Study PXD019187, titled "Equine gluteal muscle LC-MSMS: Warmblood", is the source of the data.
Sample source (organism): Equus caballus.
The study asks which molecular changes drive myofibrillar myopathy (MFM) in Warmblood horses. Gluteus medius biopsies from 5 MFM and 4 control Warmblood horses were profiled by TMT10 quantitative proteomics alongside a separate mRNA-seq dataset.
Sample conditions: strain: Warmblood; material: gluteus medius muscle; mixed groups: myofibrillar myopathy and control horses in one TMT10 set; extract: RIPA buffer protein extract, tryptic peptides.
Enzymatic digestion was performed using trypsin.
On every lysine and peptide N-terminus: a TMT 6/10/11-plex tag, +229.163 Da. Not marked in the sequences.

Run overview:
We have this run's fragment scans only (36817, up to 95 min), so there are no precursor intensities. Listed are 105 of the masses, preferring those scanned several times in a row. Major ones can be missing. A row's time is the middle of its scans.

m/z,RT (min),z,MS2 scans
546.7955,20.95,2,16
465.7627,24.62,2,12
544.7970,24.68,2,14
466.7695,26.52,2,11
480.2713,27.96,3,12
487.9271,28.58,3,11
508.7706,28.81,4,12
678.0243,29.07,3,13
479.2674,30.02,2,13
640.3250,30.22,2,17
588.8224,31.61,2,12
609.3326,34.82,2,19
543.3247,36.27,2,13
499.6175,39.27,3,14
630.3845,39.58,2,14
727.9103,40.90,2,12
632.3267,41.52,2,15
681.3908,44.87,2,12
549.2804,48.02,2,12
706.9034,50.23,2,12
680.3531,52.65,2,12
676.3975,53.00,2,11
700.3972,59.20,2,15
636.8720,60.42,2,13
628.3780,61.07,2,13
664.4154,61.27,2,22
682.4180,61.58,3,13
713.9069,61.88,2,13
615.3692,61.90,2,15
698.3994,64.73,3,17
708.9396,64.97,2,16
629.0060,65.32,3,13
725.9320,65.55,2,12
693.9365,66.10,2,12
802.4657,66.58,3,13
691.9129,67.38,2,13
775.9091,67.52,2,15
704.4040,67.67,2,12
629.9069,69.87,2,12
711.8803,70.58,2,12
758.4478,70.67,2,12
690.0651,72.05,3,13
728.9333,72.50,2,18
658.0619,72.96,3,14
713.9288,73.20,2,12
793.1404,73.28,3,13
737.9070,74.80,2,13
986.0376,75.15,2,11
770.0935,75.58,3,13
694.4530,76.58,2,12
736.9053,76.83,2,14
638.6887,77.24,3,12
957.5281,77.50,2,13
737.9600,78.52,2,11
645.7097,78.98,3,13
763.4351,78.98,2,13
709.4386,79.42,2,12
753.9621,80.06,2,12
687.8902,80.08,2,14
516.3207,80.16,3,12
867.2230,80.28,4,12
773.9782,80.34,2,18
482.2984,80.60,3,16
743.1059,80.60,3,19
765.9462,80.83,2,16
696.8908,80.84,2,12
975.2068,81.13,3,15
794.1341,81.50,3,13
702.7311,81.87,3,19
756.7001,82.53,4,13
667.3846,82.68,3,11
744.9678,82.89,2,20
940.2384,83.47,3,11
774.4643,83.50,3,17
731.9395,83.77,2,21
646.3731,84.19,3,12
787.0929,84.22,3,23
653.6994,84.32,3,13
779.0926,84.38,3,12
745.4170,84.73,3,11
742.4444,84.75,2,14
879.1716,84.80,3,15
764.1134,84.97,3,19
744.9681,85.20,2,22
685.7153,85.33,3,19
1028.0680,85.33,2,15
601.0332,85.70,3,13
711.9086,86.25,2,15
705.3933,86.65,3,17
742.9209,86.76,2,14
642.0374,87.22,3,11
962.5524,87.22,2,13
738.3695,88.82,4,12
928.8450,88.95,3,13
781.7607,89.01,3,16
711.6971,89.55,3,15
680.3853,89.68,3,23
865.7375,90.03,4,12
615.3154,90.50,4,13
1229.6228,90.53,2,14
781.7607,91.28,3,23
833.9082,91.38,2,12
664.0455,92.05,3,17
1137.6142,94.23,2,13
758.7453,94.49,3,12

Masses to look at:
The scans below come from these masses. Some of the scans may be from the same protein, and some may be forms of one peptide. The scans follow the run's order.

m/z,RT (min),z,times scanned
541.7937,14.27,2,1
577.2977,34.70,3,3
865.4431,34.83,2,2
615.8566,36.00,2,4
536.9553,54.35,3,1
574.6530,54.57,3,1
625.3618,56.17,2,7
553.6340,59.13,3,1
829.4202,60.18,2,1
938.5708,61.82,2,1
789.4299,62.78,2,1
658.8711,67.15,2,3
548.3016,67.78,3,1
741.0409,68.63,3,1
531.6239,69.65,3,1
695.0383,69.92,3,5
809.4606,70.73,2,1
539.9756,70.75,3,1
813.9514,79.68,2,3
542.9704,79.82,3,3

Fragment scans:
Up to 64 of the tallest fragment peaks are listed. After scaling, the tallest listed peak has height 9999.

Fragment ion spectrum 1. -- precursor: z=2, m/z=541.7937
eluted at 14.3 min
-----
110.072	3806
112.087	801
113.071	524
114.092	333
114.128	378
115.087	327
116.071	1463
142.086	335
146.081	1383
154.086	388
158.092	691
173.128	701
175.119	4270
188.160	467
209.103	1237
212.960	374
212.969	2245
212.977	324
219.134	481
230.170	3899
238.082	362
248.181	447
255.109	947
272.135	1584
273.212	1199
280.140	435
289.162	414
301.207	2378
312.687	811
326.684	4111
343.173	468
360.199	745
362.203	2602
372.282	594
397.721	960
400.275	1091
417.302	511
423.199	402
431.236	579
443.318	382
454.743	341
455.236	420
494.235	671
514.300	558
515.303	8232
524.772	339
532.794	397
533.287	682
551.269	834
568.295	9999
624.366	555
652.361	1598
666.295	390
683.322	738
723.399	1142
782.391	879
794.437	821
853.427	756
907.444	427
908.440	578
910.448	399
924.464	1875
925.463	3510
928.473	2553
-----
Suggested sequence: AVDHAANR
How sure: confident, 99%
Marked peaks: 110.072 = immonium H | 112.087 = immonium R-NH3 | 158.092 = y1-NH3 | 175.119 = y1 | 209.103 = HA internal | 230.170 = cleaved tag | 272.135 = y2-NH3 | 273.212 = a1 | 280.140 = HAA internal | 289.162 = y2 | 301.207 = b1 | 326.684 = b4 2+ | 343.173 = y3-NH3 | 360.199 = y3 | 362.203 = b5 2+ | 372.282 = a2 | 397.721 = b6 2+ | 400.275 = b2 | 423.199 = VDHA internal | 431.236 = y4 | 454.743 = b7 2+ | 515.303 = b3 | 532.794 = parent-H2O 2+ | 533.287 = parent-NH3 2+ | 551.269 = y5-NH3 | 568.295 = y5 | 624.366 = a4 | 652.361 = b4 | 666.295 = y6-NH3 | 683.322 = y6 | 723.399 = b5 | 782.391 = y7 | 794.437 = b6

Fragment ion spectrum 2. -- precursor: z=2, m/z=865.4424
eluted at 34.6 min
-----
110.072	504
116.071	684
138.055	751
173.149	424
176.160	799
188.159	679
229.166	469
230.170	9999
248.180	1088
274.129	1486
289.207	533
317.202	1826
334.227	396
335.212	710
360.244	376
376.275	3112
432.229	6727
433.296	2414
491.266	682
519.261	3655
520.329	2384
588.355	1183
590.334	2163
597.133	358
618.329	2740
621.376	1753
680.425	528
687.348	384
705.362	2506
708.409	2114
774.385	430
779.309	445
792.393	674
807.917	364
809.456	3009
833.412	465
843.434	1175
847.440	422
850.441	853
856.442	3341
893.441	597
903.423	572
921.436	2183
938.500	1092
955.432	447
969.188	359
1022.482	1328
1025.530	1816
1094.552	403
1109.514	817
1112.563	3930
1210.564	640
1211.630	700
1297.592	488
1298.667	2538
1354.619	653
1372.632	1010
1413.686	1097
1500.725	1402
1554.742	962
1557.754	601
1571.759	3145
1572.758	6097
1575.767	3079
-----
Suggested sequence: SDSVSSETSTSGK
How sure: confident, 99%
Marked peaks: 230.170 = cleaved tag | 289.207 = a1 | 317.202 = b1 | 376.275 = y1 | 432.229 = b2 | 433.296 = y2 | 491.266 = a3 | 519.261 = b3 | 520.329 = y3 | 590.334 = a4 | 618.329 = b4 | 621.376 = y4 | 687.348 = b5-H2O | 705.362 = b5 | 708.409 = y5 | 774.385 = b6-H2O | 792.393 = b6 | 809.456 = y6 | 856.442 = parent-H2O 2+ | 893.441 = a7 | 903.423 = b7-H2O | 921.436 = b7 | 938.500 = y7 | 1022.482 = b8 | 1025.530 = y8 | 1094.552 = y9-H2O | 1109.514 = b9 | 1112.563 = y9 | 1210.564 = b10 | 1211.630 = y10 | 1297.592 = b11 | 1298.667 = y11 | 1354.619 = b12 | 1413.686 = y12

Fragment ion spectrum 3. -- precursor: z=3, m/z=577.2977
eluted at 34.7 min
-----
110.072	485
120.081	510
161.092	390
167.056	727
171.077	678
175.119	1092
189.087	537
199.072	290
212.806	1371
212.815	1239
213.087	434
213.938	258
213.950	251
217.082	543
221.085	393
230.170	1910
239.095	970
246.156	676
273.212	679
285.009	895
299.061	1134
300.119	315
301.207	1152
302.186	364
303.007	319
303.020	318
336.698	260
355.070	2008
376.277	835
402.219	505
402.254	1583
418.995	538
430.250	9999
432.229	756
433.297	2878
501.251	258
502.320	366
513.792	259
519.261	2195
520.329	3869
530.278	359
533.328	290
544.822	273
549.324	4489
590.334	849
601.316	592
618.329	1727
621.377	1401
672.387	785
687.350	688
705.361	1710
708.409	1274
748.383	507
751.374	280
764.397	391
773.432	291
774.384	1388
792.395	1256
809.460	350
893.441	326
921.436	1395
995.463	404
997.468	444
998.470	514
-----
Same neutral mass as scan 2, in a different charge state and at about the same time. Recurring here: scan 2's b6, b7, y1, y2, y3, y4, y5 and y6.
Suggested sequence: SDSVSSETSTSGK
How sure: confident, 99%
Marked peaks: 230.170 = cleaved tag | 302.186 = y4-H2O 2+ | 376.277 = y1 | 432.229 = b2 | 433.297 = y2 | 501.251 = b3-H2O | 502.320 = y3-H2O | 519.261 = b3 | 520.329 = y3 | 590.334 = a4 | 618.329 = b4 | 621.377 = y4 | 687.350 = b5-H2O | 705.361 = b5 | 708.409 = y5 | 764.397 = a6 | 774.384 = b6-H2O | 792.395 = b6 | 809.460 = y6 | 893.441 = a7 | 921.436 = b7

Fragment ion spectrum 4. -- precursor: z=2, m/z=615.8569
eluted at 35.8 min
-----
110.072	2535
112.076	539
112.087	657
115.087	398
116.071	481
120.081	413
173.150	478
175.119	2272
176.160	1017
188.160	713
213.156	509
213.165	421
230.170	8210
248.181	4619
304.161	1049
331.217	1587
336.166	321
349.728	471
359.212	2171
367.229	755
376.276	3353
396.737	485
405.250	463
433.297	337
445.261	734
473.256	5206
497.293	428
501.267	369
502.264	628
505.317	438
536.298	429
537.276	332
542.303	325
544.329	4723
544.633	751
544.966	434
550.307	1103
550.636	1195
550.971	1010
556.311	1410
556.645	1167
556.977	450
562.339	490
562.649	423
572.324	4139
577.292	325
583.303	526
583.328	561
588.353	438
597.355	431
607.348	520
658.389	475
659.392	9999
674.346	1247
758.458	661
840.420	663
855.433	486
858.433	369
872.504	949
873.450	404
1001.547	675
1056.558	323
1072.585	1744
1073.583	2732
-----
Suggested sequence: ENVPGEK
How sure: probable, 90%
Marked peaks: 230.170 = cleaved tag | 331.217 = a1 | 359.212 = b1 | 376.276 = y1 | 445.261 = a2 | 473.256 = b2 | 505.317 = y2 | 544.329 = a3 | 562.339 = y3 | 572.324 = b3 | 607.348 = parent-NH3 2+ | 659.392 = y4 | 758.458 = y5 | 855.433 = b6 | 872.504 = y6

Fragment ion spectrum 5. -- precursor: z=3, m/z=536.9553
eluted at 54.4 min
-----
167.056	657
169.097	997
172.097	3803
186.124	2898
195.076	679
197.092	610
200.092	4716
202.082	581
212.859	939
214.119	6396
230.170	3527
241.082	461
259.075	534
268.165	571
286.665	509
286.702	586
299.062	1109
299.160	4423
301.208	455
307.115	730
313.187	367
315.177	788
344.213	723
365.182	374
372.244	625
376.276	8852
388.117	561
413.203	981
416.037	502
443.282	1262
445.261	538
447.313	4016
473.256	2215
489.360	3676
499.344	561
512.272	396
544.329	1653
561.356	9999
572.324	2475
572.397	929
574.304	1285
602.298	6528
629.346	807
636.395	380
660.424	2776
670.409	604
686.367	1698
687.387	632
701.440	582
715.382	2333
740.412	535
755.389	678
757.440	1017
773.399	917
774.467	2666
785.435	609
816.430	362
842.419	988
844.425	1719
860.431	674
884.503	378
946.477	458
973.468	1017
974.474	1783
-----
Suggested sequence: NEEIEEM[Oxidation]LK
How sure: confident, 99%
Marked peaks: 230.170 = cleaved tag | 344.213 = b1 | 376.276 = y1 | 445.261 = a2 | 473.256 = b2 | 489.360 = y2 | 572.397 = y3-CH4SO | 574.304 = a3 | 602.298 = b3 | 636.395 = y3 | 687.387 = a4 | 701.440 = y4-CH4SO | 715.382 = b4 | 816.430 = a5 | 844.425 = b5 | 973.468 = b6

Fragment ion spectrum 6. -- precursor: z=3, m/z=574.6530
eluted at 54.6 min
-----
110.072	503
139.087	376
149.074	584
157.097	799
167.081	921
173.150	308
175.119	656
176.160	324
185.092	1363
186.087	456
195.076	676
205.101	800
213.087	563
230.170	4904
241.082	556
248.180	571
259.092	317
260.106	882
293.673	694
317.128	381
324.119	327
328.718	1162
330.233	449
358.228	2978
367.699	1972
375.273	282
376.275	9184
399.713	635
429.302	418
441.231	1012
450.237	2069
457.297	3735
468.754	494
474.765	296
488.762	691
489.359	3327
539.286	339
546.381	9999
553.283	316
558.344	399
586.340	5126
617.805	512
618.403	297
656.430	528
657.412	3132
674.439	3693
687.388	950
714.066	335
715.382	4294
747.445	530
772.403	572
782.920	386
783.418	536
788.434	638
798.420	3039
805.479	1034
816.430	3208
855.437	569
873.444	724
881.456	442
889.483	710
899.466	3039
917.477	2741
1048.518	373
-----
Suggested sequence: QVEETTMQGLK
How sure: confident, 99%
Marked peaks: 186.087 = QG internal | 230.170 = cleaved tag | 241.082 = EE-H2O internal | 259.092 = EE internal | 260.106 = MQ internal | 317.128 = MQG internal | 330.233 = a1 | 358.228 = b1 | 376.275 = y1 | 429.302 = a2 | 457.297 = b2 | 489.359 = y2 | 546.381 = y3 | 558.344 = a3 | 586.340 = b3 | 656.430 = y4-H2O | 657.412 = y4-NH3 | 674.439 = y4 | 687.388 = a4 | 715.382 = b4 | 788.434 = a5 | 798.420 = b5-H2O | 805.479 = y5 | 816.430 = b5 | 889.483 = a6 | 899.466 = b6-H2O | 917.477 = b6 | 1048.518 = b7

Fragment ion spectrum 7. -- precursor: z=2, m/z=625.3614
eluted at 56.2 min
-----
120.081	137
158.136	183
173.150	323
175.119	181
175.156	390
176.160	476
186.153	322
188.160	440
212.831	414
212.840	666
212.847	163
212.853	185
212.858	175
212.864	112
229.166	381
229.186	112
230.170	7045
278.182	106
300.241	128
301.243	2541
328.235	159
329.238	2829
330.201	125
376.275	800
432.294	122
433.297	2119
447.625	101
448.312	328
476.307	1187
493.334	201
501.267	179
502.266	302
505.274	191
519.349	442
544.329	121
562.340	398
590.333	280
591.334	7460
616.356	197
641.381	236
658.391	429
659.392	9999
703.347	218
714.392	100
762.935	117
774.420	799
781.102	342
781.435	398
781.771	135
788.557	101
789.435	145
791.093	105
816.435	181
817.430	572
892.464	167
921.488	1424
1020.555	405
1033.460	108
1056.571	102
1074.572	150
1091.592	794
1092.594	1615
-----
Suggested sequence: VFDPEGK
How sure: confident, 99%
Marked peaks: 120.081 = immonium F | 230.170 = cleaved tag | 301.243 = a1 | 329.238 = b1 | 330.201 = y4 2+ | 376.275 = y1 | 433.297 = y2 | 448.312 = a2 | 476.307 = b2 | 544.329 = y3-H2O | 562.340 = y3 | 591.334 = b3 | 616.356 = parent-H2O 2+ | 641.381 = y4-H2O | 659.392 = y4 | 774.420 = y5 | 789.435 = a5 | 817.430 = b5 | 921.488 = y6

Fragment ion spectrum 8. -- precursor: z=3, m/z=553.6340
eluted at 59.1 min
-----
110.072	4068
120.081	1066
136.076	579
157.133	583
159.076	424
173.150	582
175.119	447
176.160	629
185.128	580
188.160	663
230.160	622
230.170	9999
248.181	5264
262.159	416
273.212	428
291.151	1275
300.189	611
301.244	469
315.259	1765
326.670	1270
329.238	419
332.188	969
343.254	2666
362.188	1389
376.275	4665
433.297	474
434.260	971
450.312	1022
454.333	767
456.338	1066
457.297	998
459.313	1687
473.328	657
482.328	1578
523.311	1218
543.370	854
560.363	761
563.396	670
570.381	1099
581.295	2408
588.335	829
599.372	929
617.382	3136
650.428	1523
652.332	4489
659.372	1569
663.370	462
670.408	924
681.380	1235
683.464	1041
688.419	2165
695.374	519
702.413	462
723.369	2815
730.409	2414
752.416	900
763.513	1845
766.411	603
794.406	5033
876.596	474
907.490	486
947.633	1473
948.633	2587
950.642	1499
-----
Suggested sequence: FGM[Oxidation]AAALAGTM[Oxidation]K
How sure: confident, 99%
Marked peaks: 120.081 = immonium F | 230.160 = y2-CH4SO 2+ | 230.170 = cleaved tag | 262.159 = y2 2+ | 332.188 = y4-H2O 2+ | 376.275 = y1 | 434.260 = b2 | 459.313 = y2-CH4SO | 523.311 = y2 | 560.363 = y3-CH4SO | 581.295 = b3 | 588.335 = b4-CH4SO | 617.382 = y4-CH4SO | 652.332 = b4 | 659.372 = b5-CH4SO | 663.370 = y4-H2O | 681.380 = y4 | 688.419 = y5-CH4SO | 695.374 = a5 | 723.369 = b5 | 730.409 = b6-CH4SO | 752.416 = y5 | 766.411 = a6 | 794.406 = b6 | 907.490 = b7

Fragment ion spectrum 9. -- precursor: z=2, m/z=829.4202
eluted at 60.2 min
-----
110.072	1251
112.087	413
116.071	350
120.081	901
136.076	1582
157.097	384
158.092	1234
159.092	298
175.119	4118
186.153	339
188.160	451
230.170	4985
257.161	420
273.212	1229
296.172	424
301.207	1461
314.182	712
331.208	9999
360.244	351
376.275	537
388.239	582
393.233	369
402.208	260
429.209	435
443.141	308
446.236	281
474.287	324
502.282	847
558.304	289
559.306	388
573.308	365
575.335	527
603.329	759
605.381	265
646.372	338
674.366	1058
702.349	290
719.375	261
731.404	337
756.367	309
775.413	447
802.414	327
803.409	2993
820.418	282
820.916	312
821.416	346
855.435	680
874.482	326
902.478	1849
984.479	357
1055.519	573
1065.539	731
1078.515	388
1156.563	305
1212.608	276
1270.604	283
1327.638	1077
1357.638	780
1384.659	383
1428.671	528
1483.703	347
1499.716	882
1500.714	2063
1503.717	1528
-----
Suggested sequence: ASNTAEVYFDGVR
How sure: confident, 99%
Marked peaks: 112.087 = immonium R-NH3 | 120.081 = immonium F | 136.076 = immonium Y | 157.097 = GV internal | 158.092 = y1-NH3 | 175.119 = y1 | 230.170 = cleaved tag | 257.161 = y2-NH3 | 273.212 = a1 | 301.207 = b1 | 314.182 = y3-NH3 | 331.208 = y3 | 360.244 = a2 | 388.239 = b2 | 429.209 = y4-NH3 | 446.236 = y4 | 474.287 = a3 | 502.282 = b3 | 575.335 = a4 | 603.329 = b4 | 646.372 = a5 | 674.366 = b5 | 756.367 = y6 | 775.413 = a6 | 803.409 = b6 | 820.418 = parent-H2O 2+ | 820.916 = parent-NH3 2+ | 821.416 = parent-NH3 2+ 13C | 855.435 = y7 | 874.482 = a7 | 902.478 = b7 | 984.479 = y8 | 1055.519 = y9 | 1065.539 = b8 | 1156.563 = y10 | 1212.608 = b9 | 1270.604 = y11 | 1327.638 = b10 | 1357.638 = y12 | 1384.659 = b11

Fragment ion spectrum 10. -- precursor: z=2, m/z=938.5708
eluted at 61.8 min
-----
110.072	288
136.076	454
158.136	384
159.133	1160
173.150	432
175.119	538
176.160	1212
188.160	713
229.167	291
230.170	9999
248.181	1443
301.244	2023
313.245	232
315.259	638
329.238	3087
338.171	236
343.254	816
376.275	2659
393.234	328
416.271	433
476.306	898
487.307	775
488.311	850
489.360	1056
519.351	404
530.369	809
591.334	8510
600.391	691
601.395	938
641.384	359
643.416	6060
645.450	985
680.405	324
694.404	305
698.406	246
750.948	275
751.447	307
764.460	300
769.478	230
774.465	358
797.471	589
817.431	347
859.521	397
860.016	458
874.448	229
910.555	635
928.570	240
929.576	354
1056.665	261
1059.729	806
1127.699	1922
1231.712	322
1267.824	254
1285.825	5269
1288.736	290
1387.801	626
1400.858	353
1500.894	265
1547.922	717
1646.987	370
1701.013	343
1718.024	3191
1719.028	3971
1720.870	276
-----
Compared with scan 7, the neutral mass is about 626.42 Da heavier. The peaks in common include scan 7's b1, b2, b3, b5 and y1. Shifted by that mass, divided by the ion's charge: that scan's y2 to 1059.729 (y6 here), y4 to 1285.825 (y8 here), y4 2+ to 643.416 (y8 2+ here), y5 to 1400.858 (y9 here), y6 to 1547.922 (y10 here).
Suggested sequence: VFDPEGKGVLK
How sure: confident, 99%
Marked peaks: 230.170 = cleaved tag | 301.244 = a1 | 329.238 = b1 | 376.275 = y1 | 476.306 = b2 | 489.360 = y2 | 530.369 = y6 2+ | 591.334 = b3 | 641.384 = PEGK internal | 643.416 = y8 2+ | 645.450 = y4 | 694.404 = b9 2+ | 698.406 = PEGKG internal | 750.948 = b10 2+ | 751.447 = b10 2+ 13C | 774.465 = y10 2+ | 797.471 = PEGKGV internal | 817.431 = b5 | 874.448 = b6 | 929.576 = parent-H2O 2+ | 1059.729 = y6 | 1231.712 = b7 | 1267.824 = y8-H2O | 1285.825 = y8 | 1288.736 = b8 | 1387.801 = b9 | 1400.858 = y9 | 1500.894 = b10 | 1547.922 = y10

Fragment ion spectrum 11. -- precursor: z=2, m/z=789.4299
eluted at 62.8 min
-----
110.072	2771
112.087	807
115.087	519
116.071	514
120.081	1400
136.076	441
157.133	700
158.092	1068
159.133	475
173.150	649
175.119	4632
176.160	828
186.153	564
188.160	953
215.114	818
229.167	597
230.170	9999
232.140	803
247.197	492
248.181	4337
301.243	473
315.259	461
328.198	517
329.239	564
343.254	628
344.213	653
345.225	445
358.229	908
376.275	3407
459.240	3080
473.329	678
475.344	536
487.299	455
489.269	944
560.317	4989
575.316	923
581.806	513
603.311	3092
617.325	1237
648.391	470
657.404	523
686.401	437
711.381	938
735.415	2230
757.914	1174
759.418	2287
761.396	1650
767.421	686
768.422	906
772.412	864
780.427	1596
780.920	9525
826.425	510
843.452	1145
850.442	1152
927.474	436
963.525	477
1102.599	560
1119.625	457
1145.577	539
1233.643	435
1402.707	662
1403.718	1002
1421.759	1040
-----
Suggested sequence: NDLRDTFAALGR
How sure: confident, 99%
Marked peaks: 112.087 = immonium R-NH3 | 120.081 = immonium F | 158.092 = y1-NH3 | 175.119 = y1 | 215.114 = y2-NH3 | 230.170 = cleaved tag | 232.140 = y2 | 328.198 = y3-NH3 | 344.213 = b1 | 345.225 = y3 | 459.240 = b2 | 487.299 = y5 | 560.317 = y10 2+ | 581.806 = b8 2+ | 617.325 = b9 2+ | 735.415 = y7 | 780.427 = parent-H2O 2+ | 780.920 = parent-NH3 2+ | 826.425 = b5-NH3 | 843.452 = b5 | 850.442 = y8 | 927.474 = b6-NH3 | 1102.599 = y10-NH3 | 1119.625 = y10 | 1145.577 = b8-NH3 | 1233.643 = b9

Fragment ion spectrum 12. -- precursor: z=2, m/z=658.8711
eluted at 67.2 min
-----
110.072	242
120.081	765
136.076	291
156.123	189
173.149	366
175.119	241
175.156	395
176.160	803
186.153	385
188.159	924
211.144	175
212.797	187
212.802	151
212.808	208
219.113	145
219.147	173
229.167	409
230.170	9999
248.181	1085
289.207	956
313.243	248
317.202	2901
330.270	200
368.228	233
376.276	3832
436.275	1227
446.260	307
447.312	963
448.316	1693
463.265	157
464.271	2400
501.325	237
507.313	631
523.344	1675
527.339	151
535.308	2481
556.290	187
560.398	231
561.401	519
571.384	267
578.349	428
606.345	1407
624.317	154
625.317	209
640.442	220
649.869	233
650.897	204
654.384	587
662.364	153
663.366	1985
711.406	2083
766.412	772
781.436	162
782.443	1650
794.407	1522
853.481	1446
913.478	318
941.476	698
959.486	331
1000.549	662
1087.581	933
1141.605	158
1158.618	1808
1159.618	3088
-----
Suggested sequence: SFAAGMFK
How sure: confident, 99%
Marked peaks: 120.081 = immonium F | 219.113 = FA internal | 230.170 = cleaved tag | 289.207 = a1 | 317.202 = b1 | 376.276 = y1 | 436.275 = a2 | 446.260 = b2-H2O | 464.271 = b2 | 507.313 = a3 | 523.344 = y2 | 535.308 = b3 | 578.349 = a4 | 606.345 = b4 | 649.869 = parent-H2O 2+ | 654.384 = y3 | 663.366 = b5 | 711.406 = y4 | 766.412 = a6 | 782.443 = y5 | 794.407 = b6 | 853.481 = y6 | 913.478 = a7 | 941.476 = b7 | 1000.549 = y7

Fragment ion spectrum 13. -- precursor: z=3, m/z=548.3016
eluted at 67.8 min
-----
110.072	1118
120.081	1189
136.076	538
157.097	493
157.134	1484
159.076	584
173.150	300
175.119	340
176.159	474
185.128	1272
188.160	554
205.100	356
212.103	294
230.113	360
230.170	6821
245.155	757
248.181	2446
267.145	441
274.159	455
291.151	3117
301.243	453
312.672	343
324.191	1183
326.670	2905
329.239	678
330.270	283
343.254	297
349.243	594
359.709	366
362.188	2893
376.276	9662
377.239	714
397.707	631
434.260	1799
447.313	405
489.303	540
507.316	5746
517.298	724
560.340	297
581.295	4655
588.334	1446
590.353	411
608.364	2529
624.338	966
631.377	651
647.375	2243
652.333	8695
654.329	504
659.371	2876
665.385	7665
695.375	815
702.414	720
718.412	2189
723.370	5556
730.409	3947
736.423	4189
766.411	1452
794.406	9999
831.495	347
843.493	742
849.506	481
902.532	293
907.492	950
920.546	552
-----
Against scan 8, this peptide measures about 16.00 Da lighter. Recurring here: scan 8's b2, b3, b4, b5, b6, b7 and y1. Shifted by that mass: that scan's y2 to 507.316, y4 to 665.385, y5 to 736.423.
Suggested sequence: FGM[Oxidation]AAALAGTMK
How sure: confident, 99%
Marked peaks: 120.081 = immonium F | 157.134 = AL-CO internal | 159.076 = GT internal | 185.128 = AL internal | 212.103 = AGT-H2O internal | 230.113 = AGT internal | 230.170 = cleaved tag | 324.191 = y4-H2O 2+ | 349.243 = a1 | 359.709 = y5-H2O 2+ | 376.276 = y1 | 377.239 = b1 | 434.260 = b2 | 489.303 = y2-H2O | 507.316 = y2 | 517.298 = b3-CH4SO | 581.295 = b3 | 588.334 = b4-CH4SO | 590.353 = y3-H2O | 608.364 = y3 | 624.338 = a4 | 647.375 = y4-H2O | 652.333 = b4 | 659.371 = b5-CH4SO | 665.385 = y4 | 695.375 = a5 | 718.412 = y5-H2O | 723.370 = b5 | 730.409 = b6-CH4SO | 736.423 = y5 | 766.411 = a6 | 794.406 = b6 | 831.495 = y6-H2O | 843.493 = b7-CH4SO | 849.506 = y6 | 902.532 = y7-H2O | 907.492 = b7 | 920.546 = y7

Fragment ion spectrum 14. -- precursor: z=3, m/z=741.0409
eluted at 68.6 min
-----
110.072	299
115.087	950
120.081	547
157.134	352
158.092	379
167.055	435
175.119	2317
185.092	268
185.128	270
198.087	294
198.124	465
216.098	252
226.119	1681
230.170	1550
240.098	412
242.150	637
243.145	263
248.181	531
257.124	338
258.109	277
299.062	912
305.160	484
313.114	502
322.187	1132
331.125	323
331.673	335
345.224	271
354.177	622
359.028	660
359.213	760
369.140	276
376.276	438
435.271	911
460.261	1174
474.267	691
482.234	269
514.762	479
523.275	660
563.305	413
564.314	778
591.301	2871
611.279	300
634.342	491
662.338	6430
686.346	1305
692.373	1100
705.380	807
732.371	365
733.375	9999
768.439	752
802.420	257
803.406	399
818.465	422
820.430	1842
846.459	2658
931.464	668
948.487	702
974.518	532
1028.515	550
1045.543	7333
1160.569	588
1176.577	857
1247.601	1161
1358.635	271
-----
Suggested sequence: ETMAALQSDPQQQELFR
How sure: confident, 99%
Marked peaks: 120.081 = immonium F | 157.134 = AL-CO internal | 158.092 = y1-NH3 | 175.119 = y1 | 185.128 = AL internal | 198.087 = QS-H2O internal | 198.124 = PQ-CO internal | 216.098 = QS internal | 226.119 = PQ internal | 230.170 = cleaved tag | 240.098 = QE-H2O internal | 242.150 = LQ internal | 257.124 = QQ internal | 258.109 = QE internal | 305.160 = y2-NH3 | 313.114 = QSD-H2O internal | 322.187 = y2 | 331.125 = QSD internal | 354.177 = PQQ internal | 359.213 = b1 | 435.271 = y3 | 460.261 = b2 | 482.234 = PQQQ internal | 514.762 = y8-NH3 2+ | 523.275 = y8 2+ | 563.305 = a3 | 564.314 = y4 | 591.301 = b3 | 611.279 = PQQQE internal | 634.342 = a4 | 662.338 = b4 | 692.373 = y5 | 705.380 = a5 | 733.375 = b5 | 802.420 = y6-H2O | 803.406 = y6-NH3 | 818.465 = a6 | 820.430 = y6 | 846.459 = b6 | 931.464 = y7-NH3 | 948.487 = y7 | 974.518 = b7 | 1028.515 = y8-NH3 | 1045.543 = y8 | 1160.569 = y9 | 1176.577 = b9 | 1247.601 = y10 | 1358.635 = y11-NH3

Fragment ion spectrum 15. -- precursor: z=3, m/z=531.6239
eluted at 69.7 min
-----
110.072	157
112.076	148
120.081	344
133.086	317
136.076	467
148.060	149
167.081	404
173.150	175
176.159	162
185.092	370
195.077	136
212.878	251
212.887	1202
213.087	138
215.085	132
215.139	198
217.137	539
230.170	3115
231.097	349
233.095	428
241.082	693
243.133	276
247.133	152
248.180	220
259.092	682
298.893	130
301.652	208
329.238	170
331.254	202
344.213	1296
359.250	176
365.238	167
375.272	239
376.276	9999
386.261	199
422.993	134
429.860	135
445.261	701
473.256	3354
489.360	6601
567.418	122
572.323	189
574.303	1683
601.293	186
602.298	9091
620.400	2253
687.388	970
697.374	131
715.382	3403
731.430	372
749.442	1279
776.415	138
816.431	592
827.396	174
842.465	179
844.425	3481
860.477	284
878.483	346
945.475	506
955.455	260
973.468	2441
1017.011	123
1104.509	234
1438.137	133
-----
Against scan 5, this peptide measures about 15.99 Da lighter. Shared peaks include that scan's b1, b2, b3, b4, b5, b6, y1 and y2. Shifted by that mass: scan 5's y3 to 620.400.
Suggested sequence: NEEIEEMLK
How sure: confident, 99%
Marked peaks: 215.139 = EI-CO internal | 230.170 = cleaved tag | 231.097 = EE-CO internal | 241.082 = EE-H2O internal | 243.133 = EI internal | 259.092 = EE internal | 344.213 = b1 | 359.250 = y1-NH3 | 376.276 = y1 | 445.261 = a2 | 473.256 = b2 | 489.360 = y2 | 574.303 = a3 | 602.298 = b3 | 620.400 = y3 | 687.388 = a4 | 697.374 = b4-H2O | 715.382 = b4 | 731.430 = y4-H2O | 749.442 = y4 | 816.431 = a5 | 827.396 = b5-NH3 | 844.425 = b5 | 860.477 = y5-H2O | 878.483 = y5 | 945.475 = a6 | 955.455 = b6-H2O | 973.468 = b6 | 1104.509 = b7

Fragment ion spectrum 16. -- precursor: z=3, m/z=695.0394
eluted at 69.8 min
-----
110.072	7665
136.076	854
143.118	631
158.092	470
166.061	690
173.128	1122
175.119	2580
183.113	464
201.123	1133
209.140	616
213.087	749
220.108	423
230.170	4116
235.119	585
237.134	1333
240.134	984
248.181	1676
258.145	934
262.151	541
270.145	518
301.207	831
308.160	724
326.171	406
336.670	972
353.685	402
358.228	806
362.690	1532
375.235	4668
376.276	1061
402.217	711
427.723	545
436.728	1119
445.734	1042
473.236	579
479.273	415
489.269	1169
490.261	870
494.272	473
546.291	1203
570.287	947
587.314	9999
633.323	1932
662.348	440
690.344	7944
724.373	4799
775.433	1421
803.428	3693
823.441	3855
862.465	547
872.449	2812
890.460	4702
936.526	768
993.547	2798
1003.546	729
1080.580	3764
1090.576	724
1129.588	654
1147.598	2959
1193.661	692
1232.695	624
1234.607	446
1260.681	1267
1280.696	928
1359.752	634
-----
Suggested sequence: AGMGSGLSLSGIVHPDLSR
How sure: confident, 99%
Marked peaks: 110.072 = immonium H | 158.092 = y1-NH3 | 173.128 = LS-CO internal | 175.119 = y1 | 183.113 = LS-H2O internal | 201.123 = LS internal | 209.140 = VH-CO internal | 213.087 = PD internal | 230.170 = cleaved tag | 235.119 = HP internal | 237.134 = VH internal | 240.134 = SGL-H2O internal | 258.145 = SGL internal | 262.151 = y2 | 301.207 = b1 | 326.171 = PDL internal | 353.685 = y6-H2O 2+ | 358.228 = b2 | 362.690 = y6 2+ | 375.235 = y3 | 473.236 = y4-NH3 | 489.269 = b3 | 490.261 = y4 | 546.291 = b4 | 570.287 = y5-NH3 | 587.314 = y5 | 633.323 = b5 | 662.348 = a6 | 690.344 = b6 | 724.373 = y6 | 775.433 = a7 | 803.428 = b7 | 823.441 = y7 | 862.465 = a8 | 872.449 = b8-H2O | 890.460 = b8 | 936.526 = y8 | 993.547 = y9 | 1003.546 = b9 | 1080.580 = y10 | 1090.576 = b10 | 1129.588 = b11-H2O | 1147.598 = b11 | 1193.661 = y11 | 1232.695 = a12 | 1260.681 = b12 | 1280.696 = y12 | 1359.752 = b13

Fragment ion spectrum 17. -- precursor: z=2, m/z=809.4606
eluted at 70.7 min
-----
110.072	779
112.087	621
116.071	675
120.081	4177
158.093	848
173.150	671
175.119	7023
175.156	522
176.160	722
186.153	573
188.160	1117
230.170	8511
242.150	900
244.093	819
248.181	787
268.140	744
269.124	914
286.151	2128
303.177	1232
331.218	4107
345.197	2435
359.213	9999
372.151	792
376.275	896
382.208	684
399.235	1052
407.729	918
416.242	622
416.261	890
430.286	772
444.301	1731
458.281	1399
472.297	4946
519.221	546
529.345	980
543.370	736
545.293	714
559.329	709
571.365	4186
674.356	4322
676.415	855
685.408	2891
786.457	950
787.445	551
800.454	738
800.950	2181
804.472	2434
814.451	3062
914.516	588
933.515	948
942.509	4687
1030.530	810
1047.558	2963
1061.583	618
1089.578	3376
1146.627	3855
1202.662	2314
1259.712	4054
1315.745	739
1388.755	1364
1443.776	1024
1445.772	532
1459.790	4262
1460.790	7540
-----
Suggested sequence: EIVNEQFLLQR
How sure: confident, 99%
Marked peaks: 112.087 = immonium R-NH3 | 120.081 = immonium F | 158.093 = y1-NH3 | 175.119 = y1 | 230.170 = cleaved tag | 242.150 = LQ internal | 244.093 = NE internal | 286.151 = y2-NH3 | 303.177 = y2 | 331.218 = a1 | 359.213 = b1 | 372.151 = NEQ internal | 399.235 = y3-NH3 | 416.261 = y3 | 444.301 = a2 | 472.297 = b2 | 519.221 = NEQF internal | 529.345 = y4 | 543.370 = a3 | 571.365 = b3 | 676.415 = y5 | 685.408 = b4 | 786.457 = a5 | 787.445 = y6-NH3 | 800.454 = parent-H2O 2+ | 800.950 = parent-NH3 2+ | 804.472 = y6 | 814.451 = b5 | 914.516 = a6 | 933.515 = y7 | 942.509 = b6 | 1030.530 = y8-NH3 | 1047.558 = y8 | 1061.583 = a7 | 1089.578 = b7 | 1146.627 = y9 | 1202.662 = b8 | 1259.712 = y10 | 1315.745 = b9

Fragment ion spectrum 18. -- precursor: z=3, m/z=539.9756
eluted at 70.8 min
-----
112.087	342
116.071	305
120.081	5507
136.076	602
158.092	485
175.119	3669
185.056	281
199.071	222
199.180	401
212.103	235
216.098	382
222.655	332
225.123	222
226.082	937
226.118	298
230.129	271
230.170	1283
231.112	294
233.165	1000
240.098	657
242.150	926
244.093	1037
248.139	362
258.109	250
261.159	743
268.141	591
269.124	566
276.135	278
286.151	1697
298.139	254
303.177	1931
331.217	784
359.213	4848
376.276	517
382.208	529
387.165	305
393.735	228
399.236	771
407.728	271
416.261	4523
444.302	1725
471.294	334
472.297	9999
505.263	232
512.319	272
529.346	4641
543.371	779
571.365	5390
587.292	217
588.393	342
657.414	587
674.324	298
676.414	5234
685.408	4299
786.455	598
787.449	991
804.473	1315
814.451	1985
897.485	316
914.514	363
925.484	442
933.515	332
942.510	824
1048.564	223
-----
The same neutral mass as scan 17, in a different charge state and at about the same time. Shared peaks include scan 17's b6, y1, y2, y3, y4, y5, y6 and y7.
Suggested sequence: EIVNEQFLLQR
How sure: confident, 99%
Marked peaks: 112.087 = immonium R-NH3 | 120.081 = immonium F | 158.092 = y1-NH3 | 175.119 = y1 | 216.098 = NE-CO internal | 226.082 = NE-H2O internal | 230.170 = cleaved tag | 233.165 = FL-CO internal | 240.098 = EQ-H2O internal | 242.150 = LQ internal | 244.093 = NE internal | 248.139 = QF-CO internal | 258.109 = EQ internal | 261.159 = FL internal | 276.135 = QF internal | 286.151 = y2-NH3 | 303.177 = y2 | 331.217 = a1 | 359.213 = b1 | 399.236 = y3-NH3 | 416.261 = y3 | 444.302 = a2 | 472.297 = b2 | 512.319 = y4-NH3 | 529.346 = y4 | 543.371 = a3 | 571.365 = b3 | 657.414 = a4 | 676.414 = y5 | 685.408 = b4 | 786.455 = a5 | 787.449 = y6-NH3 | 804.473 = y6 | 814.451 = b5 | 914.514 = a6 | 925.484 = b6-NH3 | 933.515 = y7 | 942.510 = b6

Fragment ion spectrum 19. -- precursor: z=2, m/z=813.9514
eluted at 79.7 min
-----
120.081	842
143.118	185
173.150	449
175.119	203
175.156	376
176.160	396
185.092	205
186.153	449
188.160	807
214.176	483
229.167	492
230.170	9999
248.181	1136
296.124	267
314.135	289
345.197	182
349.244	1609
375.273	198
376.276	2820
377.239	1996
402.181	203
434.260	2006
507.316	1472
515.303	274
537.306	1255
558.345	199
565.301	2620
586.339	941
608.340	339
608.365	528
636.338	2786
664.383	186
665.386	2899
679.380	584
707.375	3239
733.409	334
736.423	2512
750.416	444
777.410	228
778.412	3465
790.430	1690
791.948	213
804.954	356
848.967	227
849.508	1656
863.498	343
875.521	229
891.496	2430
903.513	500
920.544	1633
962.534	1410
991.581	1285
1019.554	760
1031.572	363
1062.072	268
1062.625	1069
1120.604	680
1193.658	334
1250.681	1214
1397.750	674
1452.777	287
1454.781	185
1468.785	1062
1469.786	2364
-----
Compared with scan 13, the neutral mass is about 15.99 Da lighter. Recurring here: that scan's b2, y1, y2, y3, y4, y5, y6 and y7. Moved by the same mass: that scan's b3 to 565.301, b4 to 636.338, b5 to 707.375, b6 to 778.412, b7 to 891.496.
Suggested sequence: FGMAAALAGTMK
How sure: confident, 99%
Marked peaks: 120.081 = immonium F | 230.170 = cleaved tag | 349.244 = a1 | 376.276 = y1 | 377.239 = b1 | 434.260 = b2 | 507.316 = y2 | 537.306 = a3 | 565.301 = b3 | 608.340 = a4 | 608.365 = y3 | 636.338 = b4 | 665.386 = y4 | 679.380 = a5 | 707.375 = b5 | 736.423 = y5 | 750.416 = a6 | 778.412 = b6 | 804.954 = parent-H2O 2+ | 849.508 = y6 | 863.498 = a7 | 891.496 = b7 | 903.513 = y7-NH3 | 920.544 = y7 | 962.534 = b8 | 991.581 = y8 | 1019.554 = b9 | 1062.625 = y9 | 1120.604 = b10 | 1193.658 = y10 | 1250.681 = y11

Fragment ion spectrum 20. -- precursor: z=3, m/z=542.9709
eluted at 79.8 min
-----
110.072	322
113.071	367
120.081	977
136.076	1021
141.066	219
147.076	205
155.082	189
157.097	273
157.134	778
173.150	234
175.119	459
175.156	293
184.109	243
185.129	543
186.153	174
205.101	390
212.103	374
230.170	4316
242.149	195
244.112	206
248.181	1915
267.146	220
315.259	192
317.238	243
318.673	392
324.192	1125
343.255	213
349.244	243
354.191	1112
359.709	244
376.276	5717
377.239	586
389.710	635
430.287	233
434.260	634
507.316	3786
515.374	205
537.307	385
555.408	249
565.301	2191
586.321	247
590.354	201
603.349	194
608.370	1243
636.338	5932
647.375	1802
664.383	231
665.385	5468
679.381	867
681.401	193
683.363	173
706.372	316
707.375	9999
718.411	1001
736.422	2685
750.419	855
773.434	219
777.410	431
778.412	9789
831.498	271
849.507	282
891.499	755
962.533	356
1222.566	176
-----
The same neutral mass as scan 19, at another charge and at about the same time. Shared peaks include that scan's b7, b8, y1, y2, y3, y4, y5 and y6.
Suggested sequence: FGMAAALAGTMK
How sure: confident, 99%
Marked peaks: 120.081 = immonium F | 157.134 = AL-CO internal | 185.129 = AL internal | 230.170 = cleaved tag | 242.149 = LAG internal | 324.192 = y4-H2O 2+ | 349.244 = a1 | 359.709 = y5-H2O 2+ | 376.276 = y1 | 377.239 = b1 | 434.260 = b2 | 507.316 = y2 | 565.301 = b3 | 590.354 = y3-H2O | 608.370 = y3 | 636.338 = b4 | 647.375 = y4-H2O | 665.385 = y4 | 679.381 = a5 | 707.375 = b5 | 718.411 = y5-H2O | 736.422 = y5 | 750.419 = a6 | 778.412 = b6 | 831.498 = y6-H2O | 849.507 = y6 | 891.499 = b7 | 962.533 = b8

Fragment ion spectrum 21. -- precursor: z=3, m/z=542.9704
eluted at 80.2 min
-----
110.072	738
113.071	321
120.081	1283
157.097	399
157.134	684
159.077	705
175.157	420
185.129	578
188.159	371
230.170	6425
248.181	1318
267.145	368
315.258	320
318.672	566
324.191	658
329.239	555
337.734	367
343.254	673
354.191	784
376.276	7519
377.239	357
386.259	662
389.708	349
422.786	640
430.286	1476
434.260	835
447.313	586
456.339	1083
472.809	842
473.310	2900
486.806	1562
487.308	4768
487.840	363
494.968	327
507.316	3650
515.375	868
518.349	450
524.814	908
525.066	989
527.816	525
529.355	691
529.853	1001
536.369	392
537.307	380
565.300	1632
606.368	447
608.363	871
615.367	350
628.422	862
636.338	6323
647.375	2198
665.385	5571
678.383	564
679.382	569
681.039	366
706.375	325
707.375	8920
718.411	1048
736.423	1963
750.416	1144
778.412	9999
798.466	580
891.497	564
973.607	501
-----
Same neutral mass as scan 19, in a different charge state and at about the same time. The peaks in common include that scan's b5, b6, b7, y1, y2, y3, y4 and y5.
Suggested sequence: FGMAAALAGTMK
How sure: confident, 99%
Marked peaks: 120.081 = immonium F | 157.134 = AL-CO internal | 159.077 = GT internal | 185.129 = AL internal | 230.170 = cleaved tag | 324.191 = y4-H2O 2+ | 376.276 = y1 | 377.239 = b1 | 434.260 = b2 | 507.316 = y2 | 565.300 = b3 | 608.363 = y3 | 636.338 = b4 | 647.375 = y4-H2O | 665.385 = y4 | 679.382 = a5 | 707.375 = b5 | 718.411 = y5-H2O | 736.423 = y5 | 750.416 = a6 | 778.412 = b6 | 891.497 = b7

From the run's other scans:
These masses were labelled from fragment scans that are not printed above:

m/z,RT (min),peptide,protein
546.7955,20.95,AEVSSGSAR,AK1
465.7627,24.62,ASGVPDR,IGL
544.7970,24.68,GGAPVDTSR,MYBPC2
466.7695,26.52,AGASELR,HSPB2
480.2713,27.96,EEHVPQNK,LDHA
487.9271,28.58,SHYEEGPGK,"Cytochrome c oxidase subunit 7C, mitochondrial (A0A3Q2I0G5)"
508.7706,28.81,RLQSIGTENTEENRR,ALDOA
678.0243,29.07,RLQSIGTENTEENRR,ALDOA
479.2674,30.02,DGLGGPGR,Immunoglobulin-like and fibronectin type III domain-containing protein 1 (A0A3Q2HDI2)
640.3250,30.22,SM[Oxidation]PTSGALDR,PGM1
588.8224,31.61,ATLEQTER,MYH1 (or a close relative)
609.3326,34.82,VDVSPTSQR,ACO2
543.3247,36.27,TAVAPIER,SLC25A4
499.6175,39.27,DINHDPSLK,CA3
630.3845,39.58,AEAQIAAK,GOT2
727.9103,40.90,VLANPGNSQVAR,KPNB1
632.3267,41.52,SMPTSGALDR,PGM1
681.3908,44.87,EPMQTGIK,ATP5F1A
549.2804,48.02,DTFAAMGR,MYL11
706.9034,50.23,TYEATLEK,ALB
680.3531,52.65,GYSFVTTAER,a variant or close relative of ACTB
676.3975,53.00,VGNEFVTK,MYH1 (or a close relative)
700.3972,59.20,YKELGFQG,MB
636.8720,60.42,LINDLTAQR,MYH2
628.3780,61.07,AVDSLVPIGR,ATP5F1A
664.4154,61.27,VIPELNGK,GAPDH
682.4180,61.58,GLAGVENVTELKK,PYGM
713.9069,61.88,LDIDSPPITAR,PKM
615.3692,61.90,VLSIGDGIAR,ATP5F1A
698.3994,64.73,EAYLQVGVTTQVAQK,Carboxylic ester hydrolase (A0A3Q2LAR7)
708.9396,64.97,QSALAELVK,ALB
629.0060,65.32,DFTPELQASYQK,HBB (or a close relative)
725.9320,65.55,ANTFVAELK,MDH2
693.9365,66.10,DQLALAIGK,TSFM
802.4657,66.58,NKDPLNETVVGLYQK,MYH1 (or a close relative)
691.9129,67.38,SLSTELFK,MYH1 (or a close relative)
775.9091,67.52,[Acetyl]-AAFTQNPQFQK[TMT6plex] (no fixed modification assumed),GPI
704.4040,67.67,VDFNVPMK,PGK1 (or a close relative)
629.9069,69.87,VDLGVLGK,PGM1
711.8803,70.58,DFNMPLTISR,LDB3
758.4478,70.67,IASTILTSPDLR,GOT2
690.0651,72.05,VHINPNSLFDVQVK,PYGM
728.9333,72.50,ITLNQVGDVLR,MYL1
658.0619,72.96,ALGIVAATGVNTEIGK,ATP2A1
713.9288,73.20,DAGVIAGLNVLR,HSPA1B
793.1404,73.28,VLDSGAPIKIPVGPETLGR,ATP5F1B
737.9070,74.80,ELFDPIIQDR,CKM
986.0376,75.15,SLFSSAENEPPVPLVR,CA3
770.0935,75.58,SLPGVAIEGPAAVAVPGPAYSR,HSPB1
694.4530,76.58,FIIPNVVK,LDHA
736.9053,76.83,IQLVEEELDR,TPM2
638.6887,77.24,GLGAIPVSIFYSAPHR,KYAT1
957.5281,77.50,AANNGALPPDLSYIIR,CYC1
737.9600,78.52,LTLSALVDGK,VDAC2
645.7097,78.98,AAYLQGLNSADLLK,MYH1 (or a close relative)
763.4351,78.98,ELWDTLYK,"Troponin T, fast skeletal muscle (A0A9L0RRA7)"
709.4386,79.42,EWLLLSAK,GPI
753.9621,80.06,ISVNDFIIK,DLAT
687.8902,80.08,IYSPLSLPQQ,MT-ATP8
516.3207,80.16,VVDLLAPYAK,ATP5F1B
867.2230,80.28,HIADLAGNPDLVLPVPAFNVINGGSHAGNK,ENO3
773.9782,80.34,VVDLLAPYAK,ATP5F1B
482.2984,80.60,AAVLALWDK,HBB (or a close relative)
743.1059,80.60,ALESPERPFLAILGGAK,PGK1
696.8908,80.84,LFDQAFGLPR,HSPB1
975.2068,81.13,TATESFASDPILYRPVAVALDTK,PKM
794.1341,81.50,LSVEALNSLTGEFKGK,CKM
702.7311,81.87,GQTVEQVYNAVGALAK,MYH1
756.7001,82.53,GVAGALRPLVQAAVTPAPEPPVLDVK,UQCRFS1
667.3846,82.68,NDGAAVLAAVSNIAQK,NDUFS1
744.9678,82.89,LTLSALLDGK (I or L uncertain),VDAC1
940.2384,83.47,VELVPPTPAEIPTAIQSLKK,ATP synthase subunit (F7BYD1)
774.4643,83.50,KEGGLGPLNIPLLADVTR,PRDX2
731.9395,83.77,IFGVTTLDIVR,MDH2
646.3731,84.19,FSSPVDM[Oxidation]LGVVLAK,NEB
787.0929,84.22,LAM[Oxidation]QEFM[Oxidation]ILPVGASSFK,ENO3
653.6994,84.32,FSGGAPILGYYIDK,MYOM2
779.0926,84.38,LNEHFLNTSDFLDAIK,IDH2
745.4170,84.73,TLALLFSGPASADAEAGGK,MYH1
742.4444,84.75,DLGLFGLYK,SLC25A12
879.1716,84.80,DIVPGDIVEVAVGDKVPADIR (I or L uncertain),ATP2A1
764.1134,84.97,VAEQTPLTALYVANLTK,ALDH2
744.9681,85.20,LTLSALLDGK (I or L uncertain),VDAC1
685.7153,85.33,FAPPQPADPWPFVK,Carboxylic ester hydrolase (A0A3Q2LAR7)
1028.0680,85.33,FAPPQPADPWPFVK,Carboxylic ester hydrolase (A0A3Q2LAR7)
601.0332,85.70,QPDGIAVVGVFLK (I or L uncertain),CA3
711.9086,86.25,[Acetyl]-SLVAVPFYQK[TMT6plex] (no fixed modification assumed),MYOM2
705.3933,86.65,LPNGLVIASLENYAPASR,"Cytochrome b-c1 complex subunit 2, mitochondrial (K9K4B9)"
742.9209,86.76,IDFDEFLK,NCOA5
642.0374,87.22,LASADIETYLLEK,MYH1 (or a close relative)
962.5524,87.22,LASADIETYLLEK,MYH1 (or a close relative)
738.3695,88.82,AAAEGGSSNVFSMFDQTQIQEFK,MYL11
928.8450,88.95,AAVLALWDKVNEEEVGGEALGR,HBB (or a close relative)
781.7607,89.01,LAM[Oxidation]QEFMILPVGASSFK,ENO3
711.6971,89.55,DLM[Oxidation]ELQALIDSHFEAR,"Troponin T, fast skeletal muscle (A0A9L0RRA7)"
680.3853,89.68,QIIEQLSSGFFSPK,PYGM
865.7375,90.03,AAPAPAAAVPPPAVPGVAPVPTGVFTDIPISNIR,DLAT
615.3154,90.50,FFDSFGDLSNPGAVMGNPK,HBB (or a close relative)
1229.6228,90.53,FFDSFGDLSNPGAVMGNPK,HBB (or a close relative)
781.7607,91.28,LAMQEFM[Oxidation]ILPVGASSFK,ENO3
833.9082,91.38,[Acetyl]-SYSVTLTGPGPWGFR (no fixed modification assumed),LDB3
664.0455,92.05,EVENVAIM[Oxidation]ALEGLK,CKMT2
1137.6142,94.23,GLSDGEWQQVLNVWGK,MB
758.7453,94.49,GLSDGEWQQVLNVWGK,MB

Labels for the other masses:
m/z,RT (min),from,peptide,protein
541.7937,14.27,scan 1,AVDHAANR,ACADVL
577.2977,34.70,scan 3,SDSVSSETSTSGK,ACADVL
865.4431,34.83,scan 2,SDSVSSETSTSGK,ACADVL
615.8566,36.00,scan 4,ENVPGEK,SH3BGR
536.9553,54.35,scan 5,NEEIEEM[Oxidation]LK,MYL2
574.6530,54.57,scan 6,QVEETTMQGLK,ACADVL
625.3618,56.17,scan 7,VFDPEGK,MYL2
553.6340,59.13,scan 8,FGM[Oxidation]AAALAGTM[Oxidation]K,ACADVL
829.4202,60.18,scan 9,ASNTAEVYFDGVR,ACADVL
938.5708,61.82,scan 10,VFDPEGKGVLK,MYL2
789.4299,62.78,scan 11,NDLRDTFAALGR,MYL2
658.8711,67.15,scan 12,SFAAGMFK,ACADVL
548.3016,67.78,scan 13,FGM[Oxidation]AAALAGTMK,ACADVL
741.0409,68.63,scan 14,ETMAALQSDPQQQELFR,ACADVL
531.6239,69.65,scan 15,NEEIEEMLK,MYL2
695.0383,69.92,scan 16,AGMGSGLSLSGIVHPDLSR,ACADVL
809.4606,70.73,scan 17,EIVNEQFLLQR,ACADVL
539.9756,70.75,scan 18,EIVNEQFLLQR,ACADVL
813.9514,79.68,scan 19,FGMAAALAGTMK,ACADVL
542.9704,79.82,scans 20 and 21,FGMAAALAGTMK,ACADVL
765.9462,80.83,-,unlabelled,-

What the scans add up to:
- Scans 1, 2, 3, 6, 8, 9, 12, 13, 14, 16, 17, 18, 19, 20 and 21: 9 peptides of Very long-chain specific acyl-CoA dehydrogenase, mitochondrial (ACADVL, F6PJ47). These scans cover residues 52-64, 72-79, 127-137, 304-316, 342-353, 359-366, 513-531, 557-567 and 616-632 of its 655 residues.
- Scans 5, 7, 10, 11 and 15: 4 peptides of Myosin light chain 2 (MYL2, F6TL29). These scans cover residues 28-39, 44-52 and 86-96 of its 147 residues.